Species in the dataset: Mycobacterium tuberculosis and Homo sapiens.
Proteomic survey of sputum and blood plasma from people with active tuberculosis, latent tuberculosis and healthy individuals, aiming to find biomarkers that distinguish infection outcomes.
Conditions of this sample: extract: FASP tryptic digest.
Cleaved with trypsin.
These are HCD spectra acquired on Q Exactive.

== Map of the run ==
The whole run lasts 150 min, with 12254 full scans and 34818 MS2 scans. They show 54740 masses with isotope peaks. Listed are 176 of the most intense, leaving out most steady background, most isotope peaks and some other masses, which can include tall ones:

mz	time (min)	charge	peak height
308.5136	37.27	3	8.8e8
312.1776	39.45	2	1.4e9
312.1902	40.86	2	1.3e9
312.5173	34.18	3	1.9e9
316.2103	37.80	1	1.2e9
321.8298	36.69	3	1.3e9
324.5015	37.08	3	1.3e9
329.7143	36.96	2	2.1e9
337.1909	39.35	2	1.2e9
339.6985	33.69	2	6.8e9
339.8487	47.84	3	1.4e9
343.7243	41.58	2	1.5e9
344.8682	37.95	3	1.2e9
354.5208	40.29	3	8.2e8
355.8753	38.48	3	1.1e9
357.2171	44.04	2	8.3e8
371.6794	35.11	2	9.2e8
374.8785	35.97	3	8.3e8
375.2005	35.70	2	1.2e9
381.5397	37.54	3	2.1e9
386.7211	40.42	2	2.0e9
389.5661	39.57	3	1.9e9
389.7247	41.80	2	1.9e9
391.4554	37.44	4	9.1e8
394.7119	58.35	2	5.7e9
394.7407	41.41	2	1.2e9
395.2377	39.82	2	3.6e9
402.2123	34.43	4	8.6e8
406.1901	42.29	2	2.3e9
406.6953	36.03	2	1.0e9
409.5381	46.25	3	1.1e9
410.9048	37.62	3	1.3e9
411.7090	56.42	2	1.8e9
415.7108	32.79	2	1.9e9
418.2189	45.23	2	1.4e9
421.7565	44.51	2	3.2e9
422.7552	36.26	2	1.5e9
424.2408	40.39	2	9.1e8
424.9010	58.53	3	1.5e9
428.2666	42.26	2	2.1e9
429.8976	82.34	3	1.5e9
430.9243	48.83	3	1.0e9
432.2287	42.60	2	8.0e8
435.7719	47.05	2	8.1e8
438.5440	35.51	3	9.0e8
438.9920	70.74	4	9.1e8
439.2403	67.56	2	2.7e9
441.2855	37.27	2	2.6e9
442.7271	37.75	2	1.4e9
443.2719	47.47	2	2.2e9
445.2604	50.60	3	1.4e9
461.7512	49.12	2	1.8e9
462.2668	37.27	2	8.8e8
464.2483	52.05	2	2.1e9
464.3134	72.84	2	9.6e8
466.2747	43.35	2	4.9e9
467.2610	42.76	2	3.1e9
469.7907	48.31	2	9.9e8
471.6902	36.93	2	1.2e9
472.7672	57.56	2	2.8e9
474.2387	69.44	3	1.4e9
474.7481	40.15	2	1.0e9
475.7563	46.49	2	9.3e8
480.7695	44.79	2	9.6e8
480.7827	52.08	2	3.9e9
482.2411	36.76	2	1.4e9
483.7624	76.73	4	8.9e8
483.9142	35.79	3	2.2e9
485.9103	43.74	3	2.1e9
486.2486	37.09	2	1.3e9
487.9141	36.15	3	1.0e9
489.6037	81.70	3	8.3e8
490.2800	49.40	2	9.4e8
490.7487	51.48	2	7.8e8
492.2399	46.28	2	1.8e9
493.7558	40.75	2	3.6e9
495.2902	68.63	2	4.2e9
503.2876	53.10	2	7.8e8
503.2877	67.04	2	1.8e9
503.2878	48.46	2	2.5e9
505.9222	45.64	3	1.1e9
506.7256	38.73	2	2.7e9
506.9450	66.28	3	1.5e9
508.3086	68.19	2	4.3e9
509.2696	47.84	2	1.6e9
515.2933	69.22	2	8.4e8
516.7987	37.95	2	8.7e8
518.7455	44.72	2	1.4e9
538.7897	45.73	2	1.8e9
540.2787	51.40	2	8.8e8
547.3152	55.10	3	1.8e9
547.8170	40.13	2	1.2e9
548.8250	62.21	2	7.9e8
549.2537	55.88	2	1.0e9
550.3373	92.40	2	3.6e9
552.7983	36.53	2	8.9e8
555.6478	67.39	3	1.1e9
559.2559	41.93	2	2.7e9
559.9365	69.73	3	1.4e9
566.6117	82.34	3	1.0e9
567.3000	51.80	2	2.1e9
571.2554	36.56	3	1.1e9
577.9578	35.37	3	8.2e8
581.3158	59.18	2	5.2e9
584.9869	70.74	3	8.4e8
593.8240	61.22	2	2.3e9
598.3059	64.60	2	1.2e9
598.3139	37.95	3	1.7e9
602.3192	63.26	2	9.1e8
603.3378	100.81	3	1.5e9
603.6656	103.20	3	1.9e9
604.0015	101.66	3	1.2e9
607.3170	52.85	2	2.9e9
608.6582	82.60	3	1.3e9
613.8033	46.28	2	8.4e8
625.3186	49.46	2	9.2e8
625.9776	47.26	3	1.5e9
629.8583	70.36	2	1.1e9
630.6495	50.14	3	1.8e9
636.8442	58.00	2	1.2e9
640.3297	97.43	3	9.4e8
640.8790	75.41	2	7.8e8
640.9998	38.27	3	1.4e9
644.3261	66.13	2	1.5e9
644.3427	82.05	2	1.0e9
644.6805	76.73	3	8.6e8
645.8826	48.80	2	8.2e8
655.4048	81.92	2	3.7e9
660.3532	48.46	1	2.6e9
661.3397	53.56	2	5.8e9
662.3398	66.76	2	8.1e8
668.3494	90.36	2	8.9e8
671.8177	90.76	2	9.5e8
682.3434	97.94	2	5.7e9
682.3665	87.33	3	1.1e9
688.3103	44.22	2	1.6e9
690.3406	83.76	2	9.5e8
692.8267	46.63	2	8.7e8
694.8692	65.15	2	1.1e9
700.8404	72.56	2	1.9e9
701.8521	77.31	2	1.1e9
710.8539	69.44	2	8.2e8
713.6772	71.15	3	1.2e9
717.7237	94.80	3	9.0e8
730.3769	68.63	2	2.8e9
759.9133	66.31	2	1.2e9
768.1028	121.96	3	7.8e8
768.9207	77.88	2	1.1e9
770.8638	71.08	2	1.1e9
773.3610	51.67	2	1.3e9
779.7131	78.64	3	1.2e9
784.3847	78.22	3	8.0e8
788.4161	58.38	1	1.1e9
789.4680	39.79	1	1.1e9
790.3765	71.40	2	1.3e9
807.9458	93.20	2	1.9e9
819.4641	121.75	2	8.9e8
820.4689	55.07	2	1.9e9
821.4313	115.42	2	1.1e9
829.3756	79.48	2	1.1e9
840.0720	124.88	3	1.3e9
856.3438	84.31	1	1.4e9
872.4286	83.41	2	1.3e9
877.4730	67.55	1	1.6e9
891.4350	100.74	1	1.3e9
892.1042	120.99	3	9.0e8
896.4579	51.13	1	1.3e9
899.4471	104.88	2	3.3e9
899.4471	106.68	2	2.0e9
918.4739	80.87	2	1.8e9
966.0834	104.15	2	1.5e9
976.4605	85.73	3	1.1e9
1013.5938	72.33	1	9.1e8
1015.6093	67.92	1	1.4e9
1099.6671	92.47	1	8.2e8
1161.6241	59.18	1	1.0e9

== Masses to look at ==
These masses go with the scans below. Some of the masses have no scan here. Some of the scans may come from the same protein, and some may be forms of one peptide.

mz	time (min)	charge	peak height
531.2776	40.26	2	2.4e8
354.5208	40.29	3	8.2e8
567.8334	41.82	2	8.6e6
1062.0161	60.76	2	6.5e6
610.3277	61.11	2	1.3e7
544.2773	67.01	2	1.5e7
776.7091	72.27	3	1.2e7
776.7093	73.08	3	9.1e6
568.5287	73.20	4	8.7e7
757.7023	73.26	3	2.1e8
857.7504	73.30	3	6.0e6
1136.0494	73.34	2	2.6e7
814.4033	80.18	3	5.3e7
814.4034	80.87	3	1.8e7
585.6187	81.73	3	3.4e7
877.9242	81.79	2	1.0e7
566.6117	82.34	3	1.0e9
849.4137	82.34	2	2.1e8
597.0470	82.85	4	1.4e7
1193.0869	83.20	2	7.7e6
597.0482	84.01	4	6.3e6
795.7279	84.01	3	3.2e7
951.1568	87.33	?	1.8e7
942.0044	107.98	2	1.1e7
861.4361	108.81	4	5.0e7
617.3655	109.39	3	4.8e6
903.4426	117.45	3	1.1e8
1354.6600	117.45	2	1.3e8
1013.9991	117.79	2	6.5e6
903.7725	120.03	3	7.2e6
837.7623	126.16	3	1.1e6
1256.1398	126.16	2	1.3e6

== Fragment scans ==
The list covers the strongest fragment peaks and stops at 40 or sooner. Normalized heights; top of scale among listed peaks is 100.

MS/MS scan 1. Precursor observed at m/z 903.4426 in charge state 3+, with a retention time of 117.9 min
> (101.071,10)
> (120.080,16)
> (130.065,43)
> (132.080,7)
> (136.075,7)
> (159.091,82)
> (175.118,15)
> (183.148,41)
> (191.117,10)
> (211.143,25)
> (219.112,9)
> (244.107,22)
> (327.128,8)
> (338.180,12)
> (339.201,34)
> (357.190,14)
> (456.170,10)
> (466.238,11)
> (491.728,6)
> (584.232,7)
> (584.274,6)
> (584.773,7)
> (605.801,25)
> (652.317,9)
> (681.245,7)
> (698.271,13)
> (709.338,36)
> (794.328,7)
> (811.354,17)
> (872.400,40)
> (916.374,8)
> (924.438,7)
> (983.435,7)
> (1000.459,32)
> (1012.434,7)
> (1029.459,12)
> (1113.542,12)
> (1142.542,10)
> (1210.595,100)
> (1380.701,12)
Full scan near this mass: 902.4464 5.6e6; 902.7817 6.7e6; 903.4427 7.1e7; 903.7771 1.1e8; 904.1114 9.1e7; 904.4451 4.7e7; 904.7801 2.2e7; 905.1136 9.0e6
Leading candidate: FAPDNEQNILWGLPLQYGWQYR (prob. 99%)
Peak identities: 101.071 = imm. Q; 120.080 = imm. F; 136.075 = imm. Y; 159.091 = imm. W; 175.118 = y1; 183.148 = int LP-CO; 191.117 = a2; 211.143 = int LP; 219.112 = b2; 244.107 = int WG; 327.128 = int PDN; 338.180 = y2; 339.201 = int PLQ; 357.190 = int LWG; 456.170 = int PDNE; 466.238 = y3; 584.232 = int PDNEQ; 605.801 = y9^2; 652.317 = y4; 698.271 = int PDNEQN; 709.338 = y5; 872.400 = y6; 916.374 = b8; 983.435 = y7-NH3; 1000.459 = y7; 1012.434 = b9-NH3; 1029.459 = b9; 1113.542 = y8; 1142.542 = b10; 1210.595 = y9; 1380.701 = y11

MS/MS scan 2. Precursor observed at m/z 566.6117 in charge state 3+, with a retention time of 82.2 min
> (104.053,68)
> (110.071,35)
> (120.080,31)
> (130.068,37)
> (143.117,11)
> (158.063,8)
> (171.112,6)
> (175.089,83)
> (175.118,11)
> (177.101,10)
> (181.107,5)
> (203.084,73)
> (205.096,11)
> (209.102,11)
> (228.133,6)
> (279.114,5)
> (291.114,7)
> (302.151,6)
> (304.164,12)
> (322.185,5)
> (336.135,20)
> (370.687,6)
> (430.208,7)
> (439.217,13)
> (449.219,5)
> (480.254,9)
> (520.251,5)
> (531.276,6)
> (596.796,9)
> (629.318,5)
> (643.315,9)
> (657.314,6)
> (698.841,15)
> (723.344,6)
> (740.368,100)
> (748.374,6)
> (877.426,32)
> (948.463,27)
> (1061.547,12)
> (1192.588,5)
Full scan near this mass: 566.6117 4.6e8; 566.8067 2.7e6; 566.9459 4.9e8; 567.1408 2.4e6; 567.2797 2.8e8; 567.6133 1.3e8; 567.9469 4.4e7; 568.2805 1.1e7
Leading candidate: MAVGFMLAHPYGFTR (prob. 99%)
Peak identities: 104.053 = imm. M; 110.071 = imm. H; 120.080 = imm. F; 143.117 = int AV-CO; 171.112 = int AV; 175.089 = a2; 175.118 = y1; 177.101 = int GF-CO; 181.107 = int AH-CO; 203.084 = b2; 205.096 = int GF; 209.102 = int AH; 228.133 = int AVG; 279.114 = int FM; 302.151 = b3; 304.164 = int VGF; 322.185 = int LAH; 336.135 = int GFM; 370.687 = y6^2; 430.208 = y7-H2O^2; 439.217 = y7^2; 449.219 = int GFML; 480.254 = y4; 531.276 = y9^2; 596.796 = y10^2; 643.315 = y5; 698.841 = y12^2; 723.344 = y6-NH3; 740.368 = y6; 748.374 = y13^2; 877.426 = y7; 948.463 = y8; 1061.547 = y9; 1192.588 = y10

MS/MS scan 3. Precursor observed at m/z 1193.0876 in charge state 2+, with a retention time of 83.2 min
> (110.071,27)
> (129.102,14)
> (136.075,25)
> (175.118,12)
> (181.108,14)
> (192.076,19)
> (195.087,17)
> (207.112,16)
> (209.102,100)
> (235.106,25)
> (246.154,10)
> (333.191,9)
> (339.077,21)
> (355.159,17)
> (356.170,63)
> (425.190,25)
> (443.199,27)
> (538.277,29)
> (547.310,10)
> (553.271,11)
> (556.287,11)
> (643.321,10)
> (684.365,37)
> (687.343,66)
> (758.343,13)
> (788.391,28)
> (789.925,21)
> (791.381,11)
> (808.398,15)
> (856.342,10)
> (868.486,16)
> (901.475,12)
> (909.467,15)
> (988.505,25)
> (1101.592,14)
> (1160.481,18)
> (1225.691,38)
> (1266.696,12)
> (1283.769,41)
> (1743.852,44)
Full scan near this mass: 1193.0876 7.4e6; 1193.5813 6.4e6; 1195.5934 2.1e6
Leading candidate: AHFSISN[+0.9840]SAEDPFIAIHAESKL (prob. 90%)
Peak identities: 110.071 = imm. H; 181.108 = a2; 207.112 = int FS-CO; 209.102 = b2; 235.106 = int FS; 356.170 = b3; 425.190 = b4-H2O; 443.199 = b4; 538.277 = b5-H2O; 547.310 = y5; 556.287 = b5; 643.321 = b6; 684.365 = y6; 758.343 = b7; 868.486 = y8; 1160.481 = b11; 1225.691 = y11

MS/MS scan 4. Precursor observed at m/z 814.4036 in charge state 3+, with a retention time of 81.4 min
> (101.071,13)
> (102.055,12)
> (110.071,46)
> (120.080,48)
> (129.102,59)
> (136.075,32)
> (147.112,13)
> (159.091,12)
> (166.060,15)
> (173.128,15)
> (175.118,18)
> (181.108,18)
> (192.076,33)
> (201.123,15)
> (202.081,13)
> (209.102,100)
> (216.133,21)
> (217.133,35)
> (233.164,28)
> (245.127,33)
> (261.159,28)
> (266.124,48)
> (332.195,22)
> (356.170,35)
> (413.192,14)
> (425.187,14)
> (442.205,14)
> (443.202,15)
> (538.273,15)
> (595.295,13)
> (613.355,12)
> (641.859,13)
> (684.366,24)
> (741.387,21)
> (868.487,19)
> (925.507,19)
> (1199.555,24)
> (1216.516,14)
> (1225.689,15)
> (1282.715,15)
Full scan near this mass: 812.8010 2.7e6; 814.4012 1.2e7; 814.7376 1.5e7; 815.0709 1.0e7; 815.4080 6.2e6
Leading candidate: AHFSISNSAE[+57.0215]DPFIAIHAESKL (prob. 20%); AHFSISNSAED[+57.0215]PFIAIHAESKL (prob. 5%)
Too few site-determining ions to place the modification firmly.
Peak identities, assuming the first: 102.055 = imm. E; 110.071 = imm. H; 120.080 = imm. F; 181.108 = a2; 209.102 = b2; 332.195 = int FIA; 356.170 = b3; 425.187 = b4-H2O; 443.202 = b4; 538.273 = b5-H2O; 613.355 = y11^2; 684.366 = y6; 868.487 = y8; 1216.516 = b11; 1225.689 = y11

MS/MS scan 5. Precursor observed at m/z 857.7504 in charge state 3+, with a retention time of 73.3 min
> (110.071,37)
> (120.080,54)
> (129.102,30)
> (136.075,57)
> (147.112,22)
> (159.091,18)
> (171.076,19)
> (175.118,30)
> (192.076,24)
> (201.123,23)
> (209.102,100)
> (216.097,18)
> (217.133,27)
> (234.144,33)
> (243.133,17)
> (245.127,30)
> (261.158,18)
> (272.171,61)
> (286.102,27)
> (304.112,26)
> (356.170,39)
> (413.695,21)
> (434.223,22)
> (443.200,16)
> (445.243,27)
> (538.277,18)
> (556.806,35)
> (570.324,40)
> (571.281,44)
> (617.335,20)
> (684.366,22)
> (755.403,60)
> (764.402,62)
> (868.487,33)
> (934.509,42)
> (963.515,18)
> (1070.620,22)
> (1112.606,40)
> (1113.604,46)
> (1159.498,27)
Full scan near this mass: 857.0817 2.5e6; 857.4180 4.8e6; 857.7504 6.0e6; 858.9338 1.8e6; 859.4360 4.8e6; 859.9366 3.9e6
Leading candidate: DGKAHFSISNSAEDPFIAIHAESK (prob. 90%)
Peak identities: 110.071 = imm. H; 120.080 = imm. F; 129.102 = y1-H2O; 147.112 = y1; 209.102 = y4-NH3^2; 234.144 = y2; 356.170 = int AHF; 434.223 = y4; 443.200 = int AHFS; 556.806 = y10^2; 571.281 = y5; 684.366 = y6; 755.403 = y7; 868.487 = y8; 1112.606 = y10; 1113.604 = y10 iso1

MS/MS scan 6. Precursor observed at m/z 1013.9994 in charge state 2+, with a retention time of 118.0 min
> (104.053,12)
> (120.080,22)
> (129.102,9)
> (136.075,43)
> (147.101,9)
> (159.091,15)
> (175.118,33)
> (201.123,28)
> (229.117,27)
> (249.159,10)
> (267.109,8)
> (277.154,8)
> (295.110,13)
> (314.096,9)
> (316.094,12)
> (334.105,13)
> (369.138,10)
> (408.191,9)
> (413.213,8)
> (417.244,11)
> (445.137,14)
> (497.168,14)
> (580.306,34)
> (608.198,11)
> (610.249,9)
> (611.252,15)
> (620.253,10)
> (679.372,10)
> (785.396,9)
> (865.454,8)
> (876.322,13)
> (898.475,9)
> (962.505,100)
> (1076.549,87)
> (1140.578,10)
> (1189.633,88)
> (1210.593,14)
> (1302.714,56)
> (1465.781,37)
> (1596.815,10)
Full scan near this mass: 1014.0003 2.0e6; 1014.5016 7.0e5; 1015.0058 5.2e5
Leading candidate: VEN[+0.9840]SMYIINPWVYLER (prob. 65%); VENSMYIINPWVYLER isolated at M+1 (prob. 30%)
The extra dalton could be deamidation or an isotope peak.
Peak identities, assuming the first: 104.053 = imm. M; 136.075 = imm. Y; 159.091 = imm. W; 175.118 = y1; 201.123 = a2; 229.117 = b2; 249.159 = int YI-CO; 277.154 = int YI; 295.110 = int MY; 316.094 = int N[+0.9840]SM-H2O; 334.105 = int N[+0.9840]SM; 408.191 = int MYI; 417.244 = y3; 497.168 = int N[+0.9840]SMY; 580.306 = y4; 679.372 = y5; 865.454 = y6; 962.505 = y7; 1076.549 = y8; 1189.633 = y9; 1302.714 = y10; 1465.781 = y11; 1596.815 = y12

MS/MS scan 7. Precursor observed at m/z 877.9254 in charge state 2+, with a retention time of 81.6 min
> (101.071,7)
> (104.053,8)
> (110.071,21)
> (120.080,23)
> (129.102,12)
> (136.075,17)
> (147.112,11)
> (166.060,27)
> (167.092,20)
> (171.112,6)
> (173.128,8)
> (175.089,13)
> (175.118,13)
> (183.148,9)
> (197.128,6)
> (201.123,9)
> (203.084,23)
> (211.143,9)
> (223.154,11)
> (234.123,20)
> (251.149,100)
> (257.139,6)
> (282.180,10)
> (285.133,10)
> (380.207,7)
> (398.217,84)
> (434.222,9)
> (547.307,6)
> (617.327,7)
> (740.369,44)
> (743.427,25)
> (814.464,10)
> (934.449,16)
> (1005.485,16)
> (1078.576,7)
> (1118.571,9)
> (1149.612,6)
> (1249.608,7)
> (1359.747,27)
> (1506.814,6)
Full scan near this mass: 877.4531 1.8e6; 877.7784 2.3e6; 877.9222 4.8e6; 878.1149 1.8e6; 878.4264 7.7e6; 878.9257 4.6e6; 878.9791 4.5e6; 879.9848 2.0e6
Against scan 2, this peptide measures about 57.02 Da heavier. Recurring here: that scan's b2, y1 and y6. Moved by the same mass: that scan's y7 to 934.449, y8 to 1005.485, y9 to 1118.571, y10 to 1249.608.
Leading candidate: MAVGFMLAH[+57.0215]PYGFTR (prob. 90%)
Peak identities: 104.053 = imm. M; 110.071 = imm. H; 120.080 = imm. F; 136.075 = imm. Y; 175.089 = a2; 175.118 = y1; 203.084 = b2; 740.369 = y6; 934.449 = y7; 1005.485 = y8; 1118.571 = y9; 1249.608 = y10

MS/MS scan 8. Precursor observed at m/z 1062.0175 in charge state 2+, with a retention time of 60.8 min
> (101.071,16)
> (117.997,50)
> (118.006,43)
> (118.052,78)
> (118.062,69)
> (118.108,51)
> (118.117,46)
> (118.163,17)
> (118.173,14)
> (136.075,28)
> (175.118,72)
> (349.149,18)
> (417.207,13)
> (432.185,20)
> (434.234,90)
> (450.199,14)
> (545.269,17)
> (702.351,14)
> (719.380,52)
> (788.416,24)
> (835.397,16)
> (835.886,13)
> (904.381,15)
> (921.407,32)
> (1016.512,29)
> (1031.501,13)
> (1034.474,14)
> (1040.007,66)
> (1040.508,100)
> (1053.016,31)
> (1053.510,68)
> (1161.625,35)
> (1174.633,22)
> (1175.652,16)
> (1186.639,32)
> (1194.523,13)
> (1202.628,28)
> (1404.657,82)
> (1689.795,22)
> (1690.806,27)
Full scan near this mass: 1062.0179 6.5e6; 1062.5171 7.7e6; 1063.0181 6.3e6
Leading candidate: YGQTIRPIC[+57.0215]LPC[+57.0215]TEGTTR (prob. 90%)
Peak identities: 101.071 = imm. Q; 136.075 = imm. Y; 175.118 = y1; 349.149 = b3; 417.207 = y4-NH3; 432.185 = b4-H2O; 434.234 = y4; 450.199 = b4; 545.269 = b9^2; 702.351 = b6-NH3; 719.380 = b6; 904.381 = y8-NH3; 921.407 = y8; 1034.474 = y9; 1053.016 = parent-H2O^2; 1053.510 = parent-NH3^2; 1174.633 = a10; 1194.523 = y10; 1202.628 = b10; 1404.657 = y12; 1689.795 = b14; 1690.806 = b14 iso1

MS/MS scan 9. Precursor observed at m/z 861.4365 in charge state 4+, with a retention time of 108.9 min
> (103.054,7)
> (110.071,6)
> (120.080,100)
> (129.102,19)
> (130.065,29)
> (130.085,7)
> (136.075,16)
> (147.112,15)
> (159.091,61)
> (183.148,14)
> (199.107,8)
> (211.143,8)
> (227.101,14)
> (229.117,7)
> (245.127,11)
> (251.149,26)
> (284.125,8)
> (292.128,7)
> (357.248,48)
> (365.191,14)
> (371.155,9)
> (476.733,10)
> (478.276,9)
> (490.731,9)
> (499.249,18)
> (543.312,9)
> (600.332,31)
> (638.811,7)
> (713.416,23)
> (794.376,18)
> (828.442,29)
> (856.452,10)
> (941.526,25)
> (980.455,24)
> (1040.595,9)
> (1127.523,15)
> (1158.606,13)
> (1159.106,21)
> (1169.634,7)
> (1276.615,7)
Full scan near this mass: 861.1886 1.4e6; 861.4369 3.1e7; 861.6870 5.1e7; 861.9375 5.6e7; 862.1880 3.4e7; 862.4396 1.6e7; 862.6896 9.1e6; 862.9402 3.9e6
Leading candidate: LHNLNSN[+0.9840]WFPEGSKPFIYQEVIDLGGEPIK (prob. 55%); LHNLN[+0.9840]SNWFPEGSKPFIYQEVIDLGGEPIK (prob. 45%)
Too few site-determining ions to place the modification firmly.
Peak identities, assuming the first: 110.071 = imm. H; 120.080 = imm. F; 129.102 = y1-H2O; 130.085 = y1-NH3; 136.075 = imm. Y; 147.112 = y1; 159.091 = imm. W; 183.148 = int PI-CO; 199.107 = int PE-CO; 211.143 = int PI; 227.101 = int PE; 229.117 = int EV; 245.127 = int FP; 251.149 = b2; 284.125 = int PEG; 292.128 = int YQ; 357.248 = y3; 365.191 = b3; 371.155 = int PEGS; 478.276 = b4; 490.731 = b8^2; 499.249 = int PEGSK; 543.312 = y5; 600.332 = y6; 713.416 = y7; 794.376 = b7; 828.442 = y8; 941.526 = y9; 980.455 = b8; 1040.595 = y10; 1127.523 = b9; 1158.606 = y21^2; 1159.106 = y21^2 iso1; 1169.634 = y11

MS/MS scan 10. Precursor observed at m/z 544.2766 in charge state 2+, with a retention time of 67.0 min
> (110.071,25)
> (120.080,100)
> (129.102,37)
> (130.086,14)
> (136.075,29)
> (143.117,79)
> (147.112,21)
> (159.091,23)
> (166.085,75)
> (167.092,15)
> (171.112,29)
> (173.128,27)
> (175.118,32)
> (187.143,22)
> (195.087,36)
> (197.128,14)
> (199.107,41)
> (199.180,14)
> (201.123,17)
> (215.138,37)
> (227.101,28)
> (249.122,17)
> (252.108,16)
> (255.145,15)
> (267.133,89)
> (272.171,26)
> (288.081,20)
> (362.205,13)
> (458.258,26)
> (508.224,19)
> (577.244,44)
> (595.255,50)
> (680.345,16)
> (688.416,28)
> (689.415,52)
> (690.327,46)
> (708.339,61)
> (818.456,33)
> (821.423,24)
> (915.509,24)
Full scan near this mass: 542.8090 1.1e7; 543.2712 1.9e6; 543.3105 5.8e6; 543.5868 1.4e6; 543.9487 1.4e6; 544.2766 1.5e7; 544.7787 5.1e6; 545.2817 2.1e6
Leading candidate: GHGAGGASILTF (prob. 99%)
Peak identities: 110.071 = imm. H; 120.080 = imm. F; 166.085 = y1; 167.092 = a2; 173.128 = int SI-CO; 187.143 = int LT-CO; 195.087 = b2; 197.128 = int LT-H2O; 201.123 = int SI; 215.138 = int LT; 249.122 = y2-H2O; 252.108 = b3; 267.133 = y2; 362.205 = y3-H2O; 508.224 = b7; 577.244 = b8-H2O; 595.255 = b8; 680.345 = a9; 690.327 = b9-H2O; 708.339 = b9; 821.423 = b10

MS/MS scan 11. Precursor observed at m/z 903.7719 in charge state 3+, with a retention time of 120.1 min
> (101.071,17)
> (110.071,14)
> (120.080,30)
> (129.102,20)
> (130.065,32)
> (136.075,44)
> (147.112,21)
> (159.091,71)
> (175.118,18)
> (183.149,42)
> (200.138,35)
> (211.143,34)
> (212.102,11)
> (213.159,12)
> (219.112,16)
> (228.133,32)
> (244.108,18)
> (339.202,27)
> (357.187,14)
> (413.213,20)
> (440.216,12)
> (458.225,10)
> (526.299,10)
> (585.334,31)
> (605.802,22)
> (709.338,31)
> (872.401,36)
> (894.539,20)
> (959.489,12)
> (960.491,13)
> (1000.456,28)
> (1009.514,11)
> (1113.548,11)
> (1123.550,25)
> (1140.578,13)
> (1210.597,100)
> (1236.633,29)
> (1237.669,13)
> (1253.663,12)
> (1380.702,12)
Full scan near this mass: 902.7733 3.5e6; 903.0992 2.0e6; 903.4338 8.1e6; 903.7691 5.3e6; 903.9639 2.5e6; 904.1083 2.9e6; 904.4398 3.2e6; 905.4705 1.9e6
Leading candidate: FAPDNEQN[+0.9840]ILWGLPLQYGWQYR (prob. 35%); FAPDN[+0.9840]EQNILWGLPLQYGWQYR (prob. 35%); FAPDNEQNILWGLPLQYGWQYR isolated at M+1 (prob. 10%); FAPDNEQ[+0.9840]NILWGLPLQYGWQYR (prob. 5%)
Peak identities, assuming the first: 101.071 = imm. Q; 120.080 = imm. F; 136.075 = imm. Y; 159.091 = imm. W; 175.118 = y1; 183.149 = int LP-CO; 211.143 = int LP; 219.112 = b2; 244.108 = int WG; 339.202 = int PLQ; 605.802 = y9^2; 709.338 = y5; 872.401 = y6; 1000.456 = y7; 1113.548 = y8; 1210.597 = y9; 1380.702 = y11

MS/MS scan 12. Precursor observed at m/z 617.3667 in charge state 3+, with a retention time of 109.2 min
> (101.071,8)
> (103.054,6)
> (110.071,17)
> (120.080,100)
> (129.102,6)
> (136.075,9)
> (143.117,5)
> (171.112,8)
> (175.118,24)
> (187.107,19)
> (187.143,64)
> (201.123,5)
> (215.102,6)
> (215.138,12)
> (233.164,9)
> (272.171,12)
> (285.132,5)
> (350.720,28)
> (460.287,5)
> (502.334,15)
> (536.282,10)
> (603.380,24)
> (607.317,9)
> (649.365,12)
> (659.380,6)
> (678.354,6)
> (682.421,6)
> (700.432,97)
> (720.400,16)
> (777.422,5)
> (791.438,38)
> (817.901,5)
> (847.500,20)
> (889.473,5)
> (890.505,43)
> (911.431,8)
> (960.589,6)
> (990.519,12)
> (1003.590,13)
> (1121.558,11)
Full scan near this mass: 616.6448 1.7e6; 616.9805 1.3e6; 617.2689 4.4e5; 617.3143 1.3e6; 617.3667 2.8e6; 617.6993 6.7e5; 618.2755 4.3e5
Leading candidate: LAVDHLAAVLFPTTLIR (prob. 99%)
Peak identities: 110.071 = imm. H; 120.080 = imm. F; 143.117 = int AV-CO; 171.112 = int AV; 175.118 = y1; 187.107 = int VD-CO; 187.143 = int TL-CO; 215.102 = int VD; 215.138 = int TL; 350.720 = y6^2; 502.334 = y4; 536.282 = b5; 603.380 = y5; 649.365 = b6; 682.421 = y6-H2O; 700.432 = y6; 720.400 = b7; 791.438 = b8; 847.500 = y7; 890.505 = b9; 960.589 = y8; 1003.590 = b10

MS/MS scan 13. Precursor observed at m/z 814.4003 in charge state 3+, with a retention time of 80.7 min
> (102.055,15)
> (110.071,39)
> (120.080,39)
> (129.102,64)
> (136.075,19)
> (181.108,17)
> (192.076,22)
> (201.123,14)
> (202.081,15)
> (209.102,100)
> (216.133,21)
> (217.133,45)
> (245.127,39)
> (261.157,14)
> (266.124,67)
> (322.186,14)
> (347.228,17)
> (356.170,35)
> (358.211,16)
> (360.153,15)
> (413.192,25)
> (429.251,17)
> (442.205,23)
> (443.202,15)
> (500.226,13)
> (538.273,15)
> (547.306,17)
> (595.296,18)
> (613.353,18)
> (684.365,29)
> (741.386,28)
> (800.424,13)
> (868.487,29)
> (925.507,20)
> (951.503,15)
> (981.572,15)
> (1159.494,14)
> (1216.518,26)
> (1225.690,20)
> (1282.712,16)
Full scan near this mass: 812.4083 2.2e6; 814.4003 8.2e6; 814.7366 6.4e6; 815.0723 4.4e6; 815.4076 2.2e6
Leading candidate: AHFSISNSAE[+57.0215]DPFIAIHAESKL (prob. 15%); AH[+57.0215]FSISNSAEDPFIAIHAESKL (prob. 5%); AHFSISNSAED[+57.0215]PFIAIHAESKL (prob. 5%); [+57.0215]-AHFSISNSAEDPFIAIHAESKL (prob. 5%)
Too few site-determining ions to place the modification firmly.
Peak identities, assuming the first: 102.055 = imm. E; 110.071 = imm. H; 120.080 = imm. F; 181.108 = a2; 201.123 = int SI; 202.081 = int SN; 209.102 = b2; 216.133 = int SK; 217.133 = int PF-CO; 245.127 = int PF; 261.157 = int FI; 322.186 = int AIH; 347.228 = y3; 356.170 = b3; 358.211 = int PFI; 360.153 = int DPF; 429.251 = int PFIA; 443.202 = b4; 538.273 = b5-H2O; 547.306 = y5; 613.353 = y11^2; 684.365 = y6; 868.487 = y8; 981.572 = y9; 1216.518 = b11; 1225.690 = y11

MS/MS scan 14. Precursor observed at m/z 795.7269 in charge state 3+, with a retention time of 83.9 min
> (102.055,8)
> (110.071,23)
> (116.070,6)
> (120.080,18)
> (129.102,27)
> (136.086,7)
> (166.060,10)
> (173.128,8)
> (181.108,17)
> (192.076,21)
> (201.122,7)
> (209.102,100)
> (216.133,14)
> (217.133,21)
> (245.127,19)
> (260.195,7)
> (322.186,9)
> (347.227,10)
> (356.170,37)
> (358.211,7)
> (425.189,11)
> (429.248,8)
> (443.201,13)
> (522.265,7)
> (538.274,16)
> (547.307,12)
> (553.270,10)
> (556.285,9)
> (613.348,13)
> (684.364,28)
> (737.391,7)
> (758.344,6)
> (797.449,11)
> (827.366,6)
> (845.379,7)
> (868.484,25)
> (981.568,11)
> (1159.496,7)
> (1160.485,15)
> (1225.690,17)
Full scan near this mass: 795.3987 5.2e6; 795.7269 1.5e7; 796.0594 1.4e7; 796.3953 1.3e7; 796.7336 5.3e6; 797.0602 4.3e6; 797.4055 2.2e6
The same neutral mass as scan 3, at another charge. Recurring here: scan 3's b4, b5, b7, b11, y5, y6, y8 and y11.
Leading candidate: AHFSISN[+0.9840]SAEDPFIAIHAESKL (prob. 95%)
Peak identities: 102.055 = imm. E; 110.071 = imm. H; 120.080 = imm. F; 173.128 = int SI-CO; 181.108 = a2; 201.122 = int SI; 209.102 = b2; 216.133 = int SK; 217.133 = int PF-CO; 245.127 = int PF; 260.195 = y2; 322.186 = int AIH; 347.227 = y3; 356.170 = b3; 358.211 = int PFI; 425.189 = b4-H2O; 429.248 = int PFIA; 443.201 = b4; 538.274 = b5-H2O; 547.307 = y5; 556.285 = b5; 613.348 = y11^2; 684.364 = y6; 758.344 = b7; 797.449 = y7; 827.366 = b8-H2O; 845.379 = b8; 868.484 = y8; 981.568 = y9; 1160.485 = b11; 1225.690 = y11

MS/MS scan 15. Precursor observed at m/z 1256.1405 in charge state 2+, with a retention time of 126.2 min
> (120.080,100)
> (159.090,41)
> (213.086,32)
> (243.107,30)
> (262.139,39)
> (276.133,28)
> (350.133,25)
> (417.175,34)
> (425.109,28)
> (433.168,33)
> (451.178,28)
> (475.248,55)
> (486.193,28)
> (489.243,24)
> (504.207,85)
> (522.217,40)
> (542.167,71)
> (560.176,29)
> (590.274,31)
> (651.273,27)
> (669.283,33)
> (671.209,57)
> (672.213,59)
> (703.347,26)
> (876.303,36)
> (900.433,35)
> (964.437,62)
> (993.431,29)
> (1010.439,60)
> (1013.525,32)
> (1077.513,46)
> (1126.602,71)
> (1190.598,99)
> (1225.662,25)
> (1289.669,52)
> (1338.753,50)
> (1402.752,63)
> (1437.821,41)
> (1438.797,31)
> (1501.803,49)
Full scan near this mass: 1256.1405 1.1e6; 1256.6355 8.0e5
Leading candidate: SDFTAFQNVVLVLLNM[+15.9949]LDNVDK (prob. 99%)
Peak identities: 120.080 = imm. F; 243.107 = int QN; 262.139 = y2; 276.133 = int FQ; 350.133 = b3; 433.168 = b4-H2O; 451.178 = b4; 475.248 = y4; 489.243 = int FQNV; 504.207 = b5-H2O; 522.217 = b5; 590.274 = y5; 651.273 = b6-H2O; 669.283 = b6; 703.347 = y6; 900.433 = y8-CH4SO; 964.437 = y8; 993.431 = b9-NH3; 1010.439 = b9; 1013.525 = y9-CH4SO; 1077.513 = y9; 1126.602 = y10-CH4SO; 1190.598 = y10; 1289.669 = y11; 1338.753 = y12-CH4SO; 1402.752 = y12; 1437.821 = y13-CH4SO; 1501.803 = y13

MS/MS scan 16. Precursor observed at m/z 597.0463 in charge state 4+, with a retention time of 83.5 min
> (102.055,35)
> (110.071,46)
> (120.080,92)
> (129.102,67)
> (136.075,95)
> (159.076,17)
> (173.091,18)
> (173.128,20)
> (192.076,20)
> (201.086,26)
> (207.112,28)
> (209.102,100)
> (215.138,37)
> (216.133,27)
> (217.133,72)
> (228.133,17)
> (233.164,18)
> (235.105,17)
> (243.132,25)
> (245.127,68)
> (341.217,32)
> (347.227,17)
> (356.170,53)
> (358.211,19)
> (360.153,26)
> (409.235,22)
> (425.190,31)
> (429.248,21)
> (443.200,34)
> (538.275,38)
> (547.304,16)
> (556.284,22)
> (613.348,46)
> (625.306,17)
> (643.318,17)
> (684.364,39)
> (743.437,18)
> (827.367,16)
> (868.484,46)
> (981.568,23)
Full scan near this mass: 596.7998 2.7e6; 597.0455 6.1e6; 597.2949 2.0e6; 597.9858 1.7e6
Same neutral mass as scan 14, at another charge and at about the same time. Shared peaks include that scan's b4, b5, y3, y5, y6, y8, y9 and y11^2.
Leading candidate: AHFSISN[+0.9840]SAEDPFIAIHAESKL (prob. 85%); AHFSISNSAEDPFIAIHAESKL isolated at M+1 (prob. 5%)
The extra dalton could be deamidation or an isotope peak.
Peak identities, assuming the first: 102.055 = imm. E; 110.071 = imm. H; 120.080 = imm. F; 159.076 = int SA; 173.091 = int AE-CO; 201.086 = int AE; 207.112 = int FS-CO; 209.102 = b2; 216.133 = int SK; 217.133 = int PF-CO; 235.105 = int FS; 245.127 = int PF; 347.227 = y3; 356.170 = b3; 358.211 = int PFI; 360.153 = int DPF; 409.235 = y11^3; 425.190 = b4-H2O; 429.248 = int PFIA; 443.200 = b4; 538.275 = b5-H2O; 547.304 = y5; 556.284 = b5; 613.348 = y11^2; 625.306 = b6-H2O; 643.318 = b6; 684.364 = y6; 827.367 = b8-H2O; 868.484 = y8; 981.568 = y9

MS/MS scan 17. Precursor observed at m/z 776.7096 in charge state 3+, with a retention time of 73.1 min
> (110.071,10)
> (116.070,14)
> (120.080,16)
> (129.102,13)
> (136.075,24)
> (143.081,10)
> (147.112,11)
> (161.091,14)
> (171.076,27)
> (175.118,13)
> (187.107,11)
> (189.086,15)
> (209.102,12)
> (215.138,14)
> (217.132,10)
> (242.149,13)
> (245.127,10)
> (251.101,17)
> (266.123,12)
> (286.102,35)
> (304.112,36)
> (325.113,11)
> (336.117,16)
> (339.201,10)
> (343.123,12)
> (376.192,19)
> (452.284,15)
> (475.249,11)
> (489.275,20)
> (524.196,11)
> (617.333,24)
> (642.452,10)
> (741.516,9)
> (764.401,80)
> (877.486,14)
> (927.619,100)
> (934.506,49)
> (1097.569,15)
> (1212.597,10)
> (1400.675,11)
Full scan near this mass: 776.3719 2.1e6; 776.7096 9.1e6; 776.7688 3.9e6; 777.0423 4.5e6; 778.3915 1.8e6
Leading candidate: no reliable match

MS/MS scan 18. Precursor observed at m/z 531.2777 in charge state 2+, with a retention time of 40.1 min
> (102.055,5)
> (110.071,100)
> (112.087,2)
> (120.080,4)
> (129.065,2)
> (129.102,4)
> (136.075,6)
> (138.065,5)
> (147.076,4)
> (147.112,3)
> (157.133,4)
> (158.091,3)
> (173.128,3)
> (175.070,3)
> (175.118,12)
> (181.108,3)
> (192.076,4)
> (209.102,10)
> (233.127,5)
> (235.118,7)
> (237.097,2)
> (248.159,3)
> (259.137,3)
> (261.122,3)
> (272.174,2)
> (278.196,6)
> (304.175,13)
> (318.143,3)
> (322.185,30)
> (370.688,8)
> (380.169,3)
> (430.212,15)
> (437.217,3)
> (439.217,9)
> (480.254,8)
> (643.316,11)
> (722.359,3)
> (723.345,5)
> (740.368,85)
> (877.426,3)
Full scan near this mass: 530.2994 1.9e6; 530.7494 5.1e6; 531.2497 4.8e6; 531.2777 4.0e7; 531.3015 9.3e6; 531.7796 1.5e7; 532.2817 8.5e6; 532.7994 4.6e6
Compared with scan 2, this peptide measures about 636.27 Da lighter. Recurring here: scan 2's y1, y4, y5, y6, y6^2, y7 and y7^2.
Leading candidate: LAHPYGFTR (prob. 99%)
Peak identities: 110.071 = imm. H; 112.087 = imm. R-NH3; 120.080 = imm. F; 136.075 = imm. Y; 157.133 = a2; 158.091 = y1-NH3; 175.118 = y1; 181.108 = int AH-CO; 209.102 = int AH; 233.127 = int PY-CO; 235.118 = int HP; 259.137 = y2-NH3; 261.122 = int PY; 304.175 = b3-H2O; 318.143 = int PYG; 322.185 = b3; 370.688 = y6^2; 430.212 = y7-H2O^2; 439.217 = y7^2; 480.254 = y4; 643.316 = y5; 722.359 = y6-H2O; 723.345 = y6-NH3; 740.368 = y6; 877.426 = y7

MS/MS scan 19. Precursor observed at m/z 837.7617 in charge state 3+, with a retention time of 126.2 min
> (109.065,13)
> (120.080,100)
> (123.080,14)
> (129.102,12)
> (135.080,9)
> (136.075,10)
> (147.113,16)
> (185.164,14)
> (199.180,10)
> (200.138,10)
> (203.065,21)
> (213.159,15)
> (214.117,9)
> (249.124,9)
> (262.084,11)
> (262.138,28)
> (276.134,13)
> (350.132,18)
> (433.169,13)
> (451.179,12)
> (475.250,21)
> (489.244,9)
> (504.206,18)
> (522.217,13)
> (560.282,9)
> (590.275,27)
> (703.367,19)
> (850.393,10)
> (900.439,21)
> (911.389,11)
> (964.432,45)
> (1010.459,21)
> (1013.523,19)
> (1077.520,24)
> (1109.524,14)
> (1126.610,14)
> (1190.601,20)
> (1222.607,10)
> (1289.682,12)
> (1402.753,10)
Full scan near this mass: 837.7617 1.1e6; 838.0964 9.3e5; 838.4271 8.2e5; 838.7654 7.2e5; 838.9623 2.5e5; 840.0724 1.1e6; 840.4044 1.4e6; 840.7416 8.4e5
Same neutral mass as scan 15, in a different charge state and at about the same time. Shared peaks include that scan's y2, y4, y5, y8, y9, y10, y11 and y12.
Leading candidate: SDFTAFQNVVLVLLNM[+15.9949]LDNVDK (prob. 99%)
Peak identities: 120.080 = imm. F; 129.102 = y1-H2O; 147.113 = y1; 185.164 = int VL-CO; 203.065 = b2; 213.159 = int VL; 214.117 = int NV; 249.124 = int FT; 262.084 = int NM[+15.9949]; 262.138 = y2; 276.134 = int FQ; 350.132 = b3; 433.169 = b4-H2O; 451.179 = b4; 475.250 = y4; 489.244 = int FQNV; 504.206 = b5-H2O; 522.217 = b5; 590.275 = y5; 703.367 = y6; 850.393 = y7; 900.439 = y8-CH4SO; 911.389 = b8; 964.432 = y8; 1010.459 = b9; 1013.523 = y9-CH4SO; 1077.520 = y9; 1109.524 = b10; 1126.610 = y10-CH4SO; 1190.601 = y10; 1222.607 = b11; 1289.682 = y11; 1402.753 = y12

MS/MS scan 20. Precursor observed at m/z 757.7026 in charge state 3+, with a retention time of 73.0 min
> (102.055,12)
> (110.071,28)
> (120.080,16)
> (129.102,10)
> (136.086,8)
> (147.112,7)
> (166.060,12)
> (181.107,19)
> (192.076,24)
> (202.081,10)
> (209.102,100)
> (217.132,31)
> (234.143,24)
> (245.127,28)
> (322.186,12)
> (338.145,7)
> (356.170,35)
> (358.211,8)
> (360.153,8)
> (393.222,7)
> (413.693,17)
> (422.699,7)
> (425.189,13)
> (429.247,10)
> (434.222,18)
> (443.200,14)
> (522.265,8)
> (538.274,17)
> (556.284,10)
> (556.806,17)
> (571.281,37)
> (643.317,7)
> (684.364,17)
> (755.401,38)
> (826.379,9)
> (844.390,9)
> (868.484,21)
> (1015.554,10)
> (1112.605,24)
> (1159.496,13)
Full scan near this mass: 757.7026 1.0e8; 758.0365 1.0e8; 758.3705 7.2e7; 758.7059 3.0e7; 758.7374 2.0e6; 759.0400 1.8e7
Against scan 5, the neutral mass is about 300.14 Da lighter. Recurring here: scan 5's y2, y4, y5, y6, y7, y8, y10 and y10^2.
Leading candidate: AHFSISNSAEDPFIAIHAESK (prob. 99%)
Peak identities: 102.055 = imm. E; 110.071 = imm. H; 120.080 = imm. F; 129.102 = y1-H2O; 147.112 = y1; 181.107 = a2; 202.081 = int SN; 209.102 = b2; 217.132 = int PF-CO; 234.143 = y2; 245.127 = int PF; 322.186 = int AIH; 338.145 = int HAE; 356.170 = b3; 358.211 = int PFI; 360.153 = int DPF; 393.222 = int AIHA; 413.693 = b8-H2O^2; 422.699 = b8^2; 425.189 = b4-H2O; 429.247 = int PFIA; 434.222 = y4; 443.200 = b4; 538.274 = b5-H2O; 556.284 = b5; 556.806 = y10^2; 571.281 = y5; 643.317 = b6; 684.364 = y6; 755.401 = y7; 826.379 = b8-H2O; 844.390 = b8; 868.484 = y8; 1015.554 = y9; 1112.605 = y10; 1159.496 = b11

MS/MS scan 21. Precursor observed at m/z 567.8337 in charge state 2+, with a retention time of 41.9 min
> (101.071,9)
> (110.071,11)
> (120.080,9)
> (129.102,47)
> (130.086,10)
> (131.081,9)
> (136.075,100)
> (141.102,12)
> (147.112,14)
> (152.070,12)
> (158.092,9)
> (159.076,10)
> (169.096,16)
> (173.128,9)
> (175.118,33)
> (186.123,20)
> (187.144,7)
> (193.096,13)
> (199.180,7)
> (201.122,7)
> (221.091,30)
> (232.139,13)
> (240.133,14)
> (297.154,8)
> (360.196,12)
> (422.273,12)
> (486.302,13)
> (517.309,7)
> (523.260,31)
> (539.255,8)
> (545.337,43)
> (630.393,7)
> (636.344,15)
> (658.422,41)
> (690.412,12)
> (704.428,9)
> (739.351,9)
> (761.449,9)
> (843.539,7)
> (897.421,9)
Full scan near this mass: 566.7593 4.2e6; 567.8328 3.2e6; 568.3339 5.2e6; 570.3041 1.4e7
Leading candidate: YGAK[+57.0215]LGTVIR (prob. 90%)
Peak identities: 131.081 = int GT-CO; 136.075 = imm. Y; 158.092 = y1-NH3; 159.076 = int GT; 173.128 = int TV-CO; 175.118 = y1; 193.096 = a2; 201.122 = int TV; 221.091 = b2; 422.273 = y7^2; 486.302 = y9^2; 545.337 = y5; 658.422 = y6; 843.539 = y7

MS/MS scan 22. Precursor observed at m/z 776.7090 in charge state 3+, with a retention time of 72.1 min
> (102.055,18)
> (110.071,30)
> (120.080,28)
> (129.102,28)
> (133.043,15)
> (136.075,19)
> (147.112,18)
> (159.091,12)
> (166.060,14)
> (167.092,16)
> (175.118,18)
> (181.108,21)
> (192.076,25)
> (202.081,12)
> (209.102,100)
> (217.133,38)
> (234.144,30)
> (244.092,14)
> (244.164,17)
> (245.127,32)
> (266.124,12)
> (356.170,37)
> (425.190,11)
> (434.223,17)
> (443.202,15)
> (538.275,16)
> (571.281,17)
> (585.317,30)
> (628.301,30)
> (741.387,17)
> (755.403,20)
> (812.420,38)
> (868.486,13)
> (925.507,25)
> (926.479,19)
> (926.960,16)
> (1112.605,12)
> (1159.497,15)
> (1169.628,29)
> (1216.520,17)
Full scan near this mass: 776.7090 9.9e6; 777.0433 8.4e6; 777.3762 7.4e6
Compared with scan 20, the neutral mass is about 57.02 Da heavier. Shared peaks include that scan's b2, b3, b4, b11, y1, y2 and y4. Shifted by that mass: that scan's y5 to 628.301, y6 to 741.387, y7 to 812.420, y8 to 925.507, y10 to 1169.628.
Leading candidate: AHFSISNSAEDPFIAIH[+57.0215]AESK (prob. 70%)
Peak identities: 102.055 = imm. E; 110.071 = imm. H; 120.080 = imm. F; 129.102 = y1-H2O; 147.112 = y1; 181.108 = a2; 202.081 = int SN; 209.102 = b2; 217.133 = int PF-CO; 234.144 = y2; 245.127 = int PF; 266.124 = int H[+57.0215]A; 356.170 = b3; 425.190 = b4-H2O; 434.223 = y4; 443.202 = b4; 538.275 = b5-H2O; 585.317 = y10^2; 628.301 = y5; 741.387 = y6; 812.420 = y7; 925.507 = y8; 1159.497 = b11; 1169.628 = y10

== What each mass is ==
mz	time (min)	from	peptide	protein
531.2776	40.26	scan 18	LAHPYGFTR	AMY1A (or a close relative)
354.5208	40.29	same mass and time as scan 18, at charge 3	LAHPYGFTR	AMY1A (or a close relative)
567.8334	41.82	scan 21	YGAK[+57.0215]LGTVIR	AMY1A (or a close relative)
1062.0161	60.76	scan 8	YGQTIRPIC[+57.0215]LPC[+57.0215]TEGTTR	CFB
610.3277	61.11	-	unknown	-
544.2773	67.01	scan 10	GHGAGGASILTF	AMY1A (or a close relative)
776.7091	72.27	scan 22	AHFSISNSAEDPFIAIH[+57.0215]AESK (uncertain)	AMY1A (or a close relative), if the peptide is right
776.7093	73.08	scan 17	unknown	-
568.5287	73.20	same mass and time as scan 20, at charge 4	AHFSISNSAEDPFIAIHAESK	AMY1A (or a close relative)
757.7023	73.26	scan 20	AHFSISNSAEDPFIAIHAESK	AMY1A (or a close relative)
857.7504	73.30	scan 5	DGKAHFSISNSAEDPFIAIHAESK	AMY1A (or a close relative)
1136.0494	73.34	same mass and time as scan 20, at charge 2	AHFSISNSAEDPFIAIHAESK	AMY1A (or a close relative)
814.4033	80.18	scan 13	AHFSISNSAE[+57.0215]DPFIAIHAESKL (only a guess)	AMY1A (or a close relative), if the peptide is right
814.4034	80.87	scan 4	AHFSISNSAE[+57.0215]DPFIAIHAESKL (only a guess)	AMY1A (or a close relative), if the peptide is right
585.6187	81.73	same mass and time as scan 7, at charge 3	MAVGFMLAH[+57.0215]PYGFTR	AMY1A (or a close relative)
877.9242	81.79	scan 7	MAVGFMLAH[+57.0215]PYGFTR	AMY1A (or a close relative)
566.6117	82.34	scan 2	MAVGFMLAHPYGFTR	AMY1A (or a close relative)
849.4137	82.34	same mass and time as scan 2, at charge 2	MAVGFMLAHPYGFTR	AMY1A (or a close relative)
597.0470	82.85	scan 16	AHFSISN[+0.9840]SAEDPFIAIHAESKL	AMY1A (or a close relative)
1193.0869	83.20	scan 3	AHFSISN[+0.9840]SAEDPFIAIHAESKL	AMY1A (or a close relative)
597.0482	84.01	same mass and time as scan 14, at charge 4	AHFSISN[+0.9840]SAEDPFIAIHAESKL	AMY1A (or a close relative)
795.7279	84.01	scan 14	AHFSISN[+0.9840]SAEDPFIAIHAESKL	AMY1A (or a close relative)
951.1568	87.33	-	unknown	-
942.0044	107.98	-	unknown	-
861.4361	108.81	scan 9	LHNLNSN[+0.9840]WFPEGSKPFIYQEVIDLGGEPIK (site uncertain)	AMY1A
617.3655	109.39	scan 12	LAVDHLAAVLFPTTLIR	LEG1
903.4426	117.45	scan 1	FAPDNEQNILWGLPLQYGWQYR	LEG1
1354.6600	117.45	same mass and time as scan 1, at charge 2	FAPDNEQNILWGLPLQYGWQYR	LEG1
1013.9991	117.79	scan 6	VEN[+0.9840]SMYIINPWVYLER (uncertain)	LEG1
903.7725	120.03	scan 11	FAPDNEQN[+0.9840]ILWGLPLQYGWQYR (modification uncertain)	LEG1
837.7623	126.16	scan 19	SDFTAFQNVVLVLLNM[+15.9949]LDNVDK	LEG1
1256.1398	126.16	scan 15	SDFTAFQNVVLVLLNM[+15.9949]LDNVDK	LEG1

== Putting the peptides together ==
- Scans 1, 6, 11, 12, 15 and 19: 4 peptides of Protein LEG1 homolog (LEG1, Q6P5S2). These scans cover residues 45-60, 78-99, 242-258 and 281-302 of its 330 residues.
- Scans 2, 3, 5, 7, 9, 10, 14, 16, 18, 20 and 21: 8 peptides of Alpha-amylase 1A (AMY1A, P0DUB6). These scans cover residues 229-258, 273-282, 319-330, 338-352 and 487-511 of its 511 residues. 7 of the peptides could also come from a close relative. Scans 4, 13 and 22 may belong here too.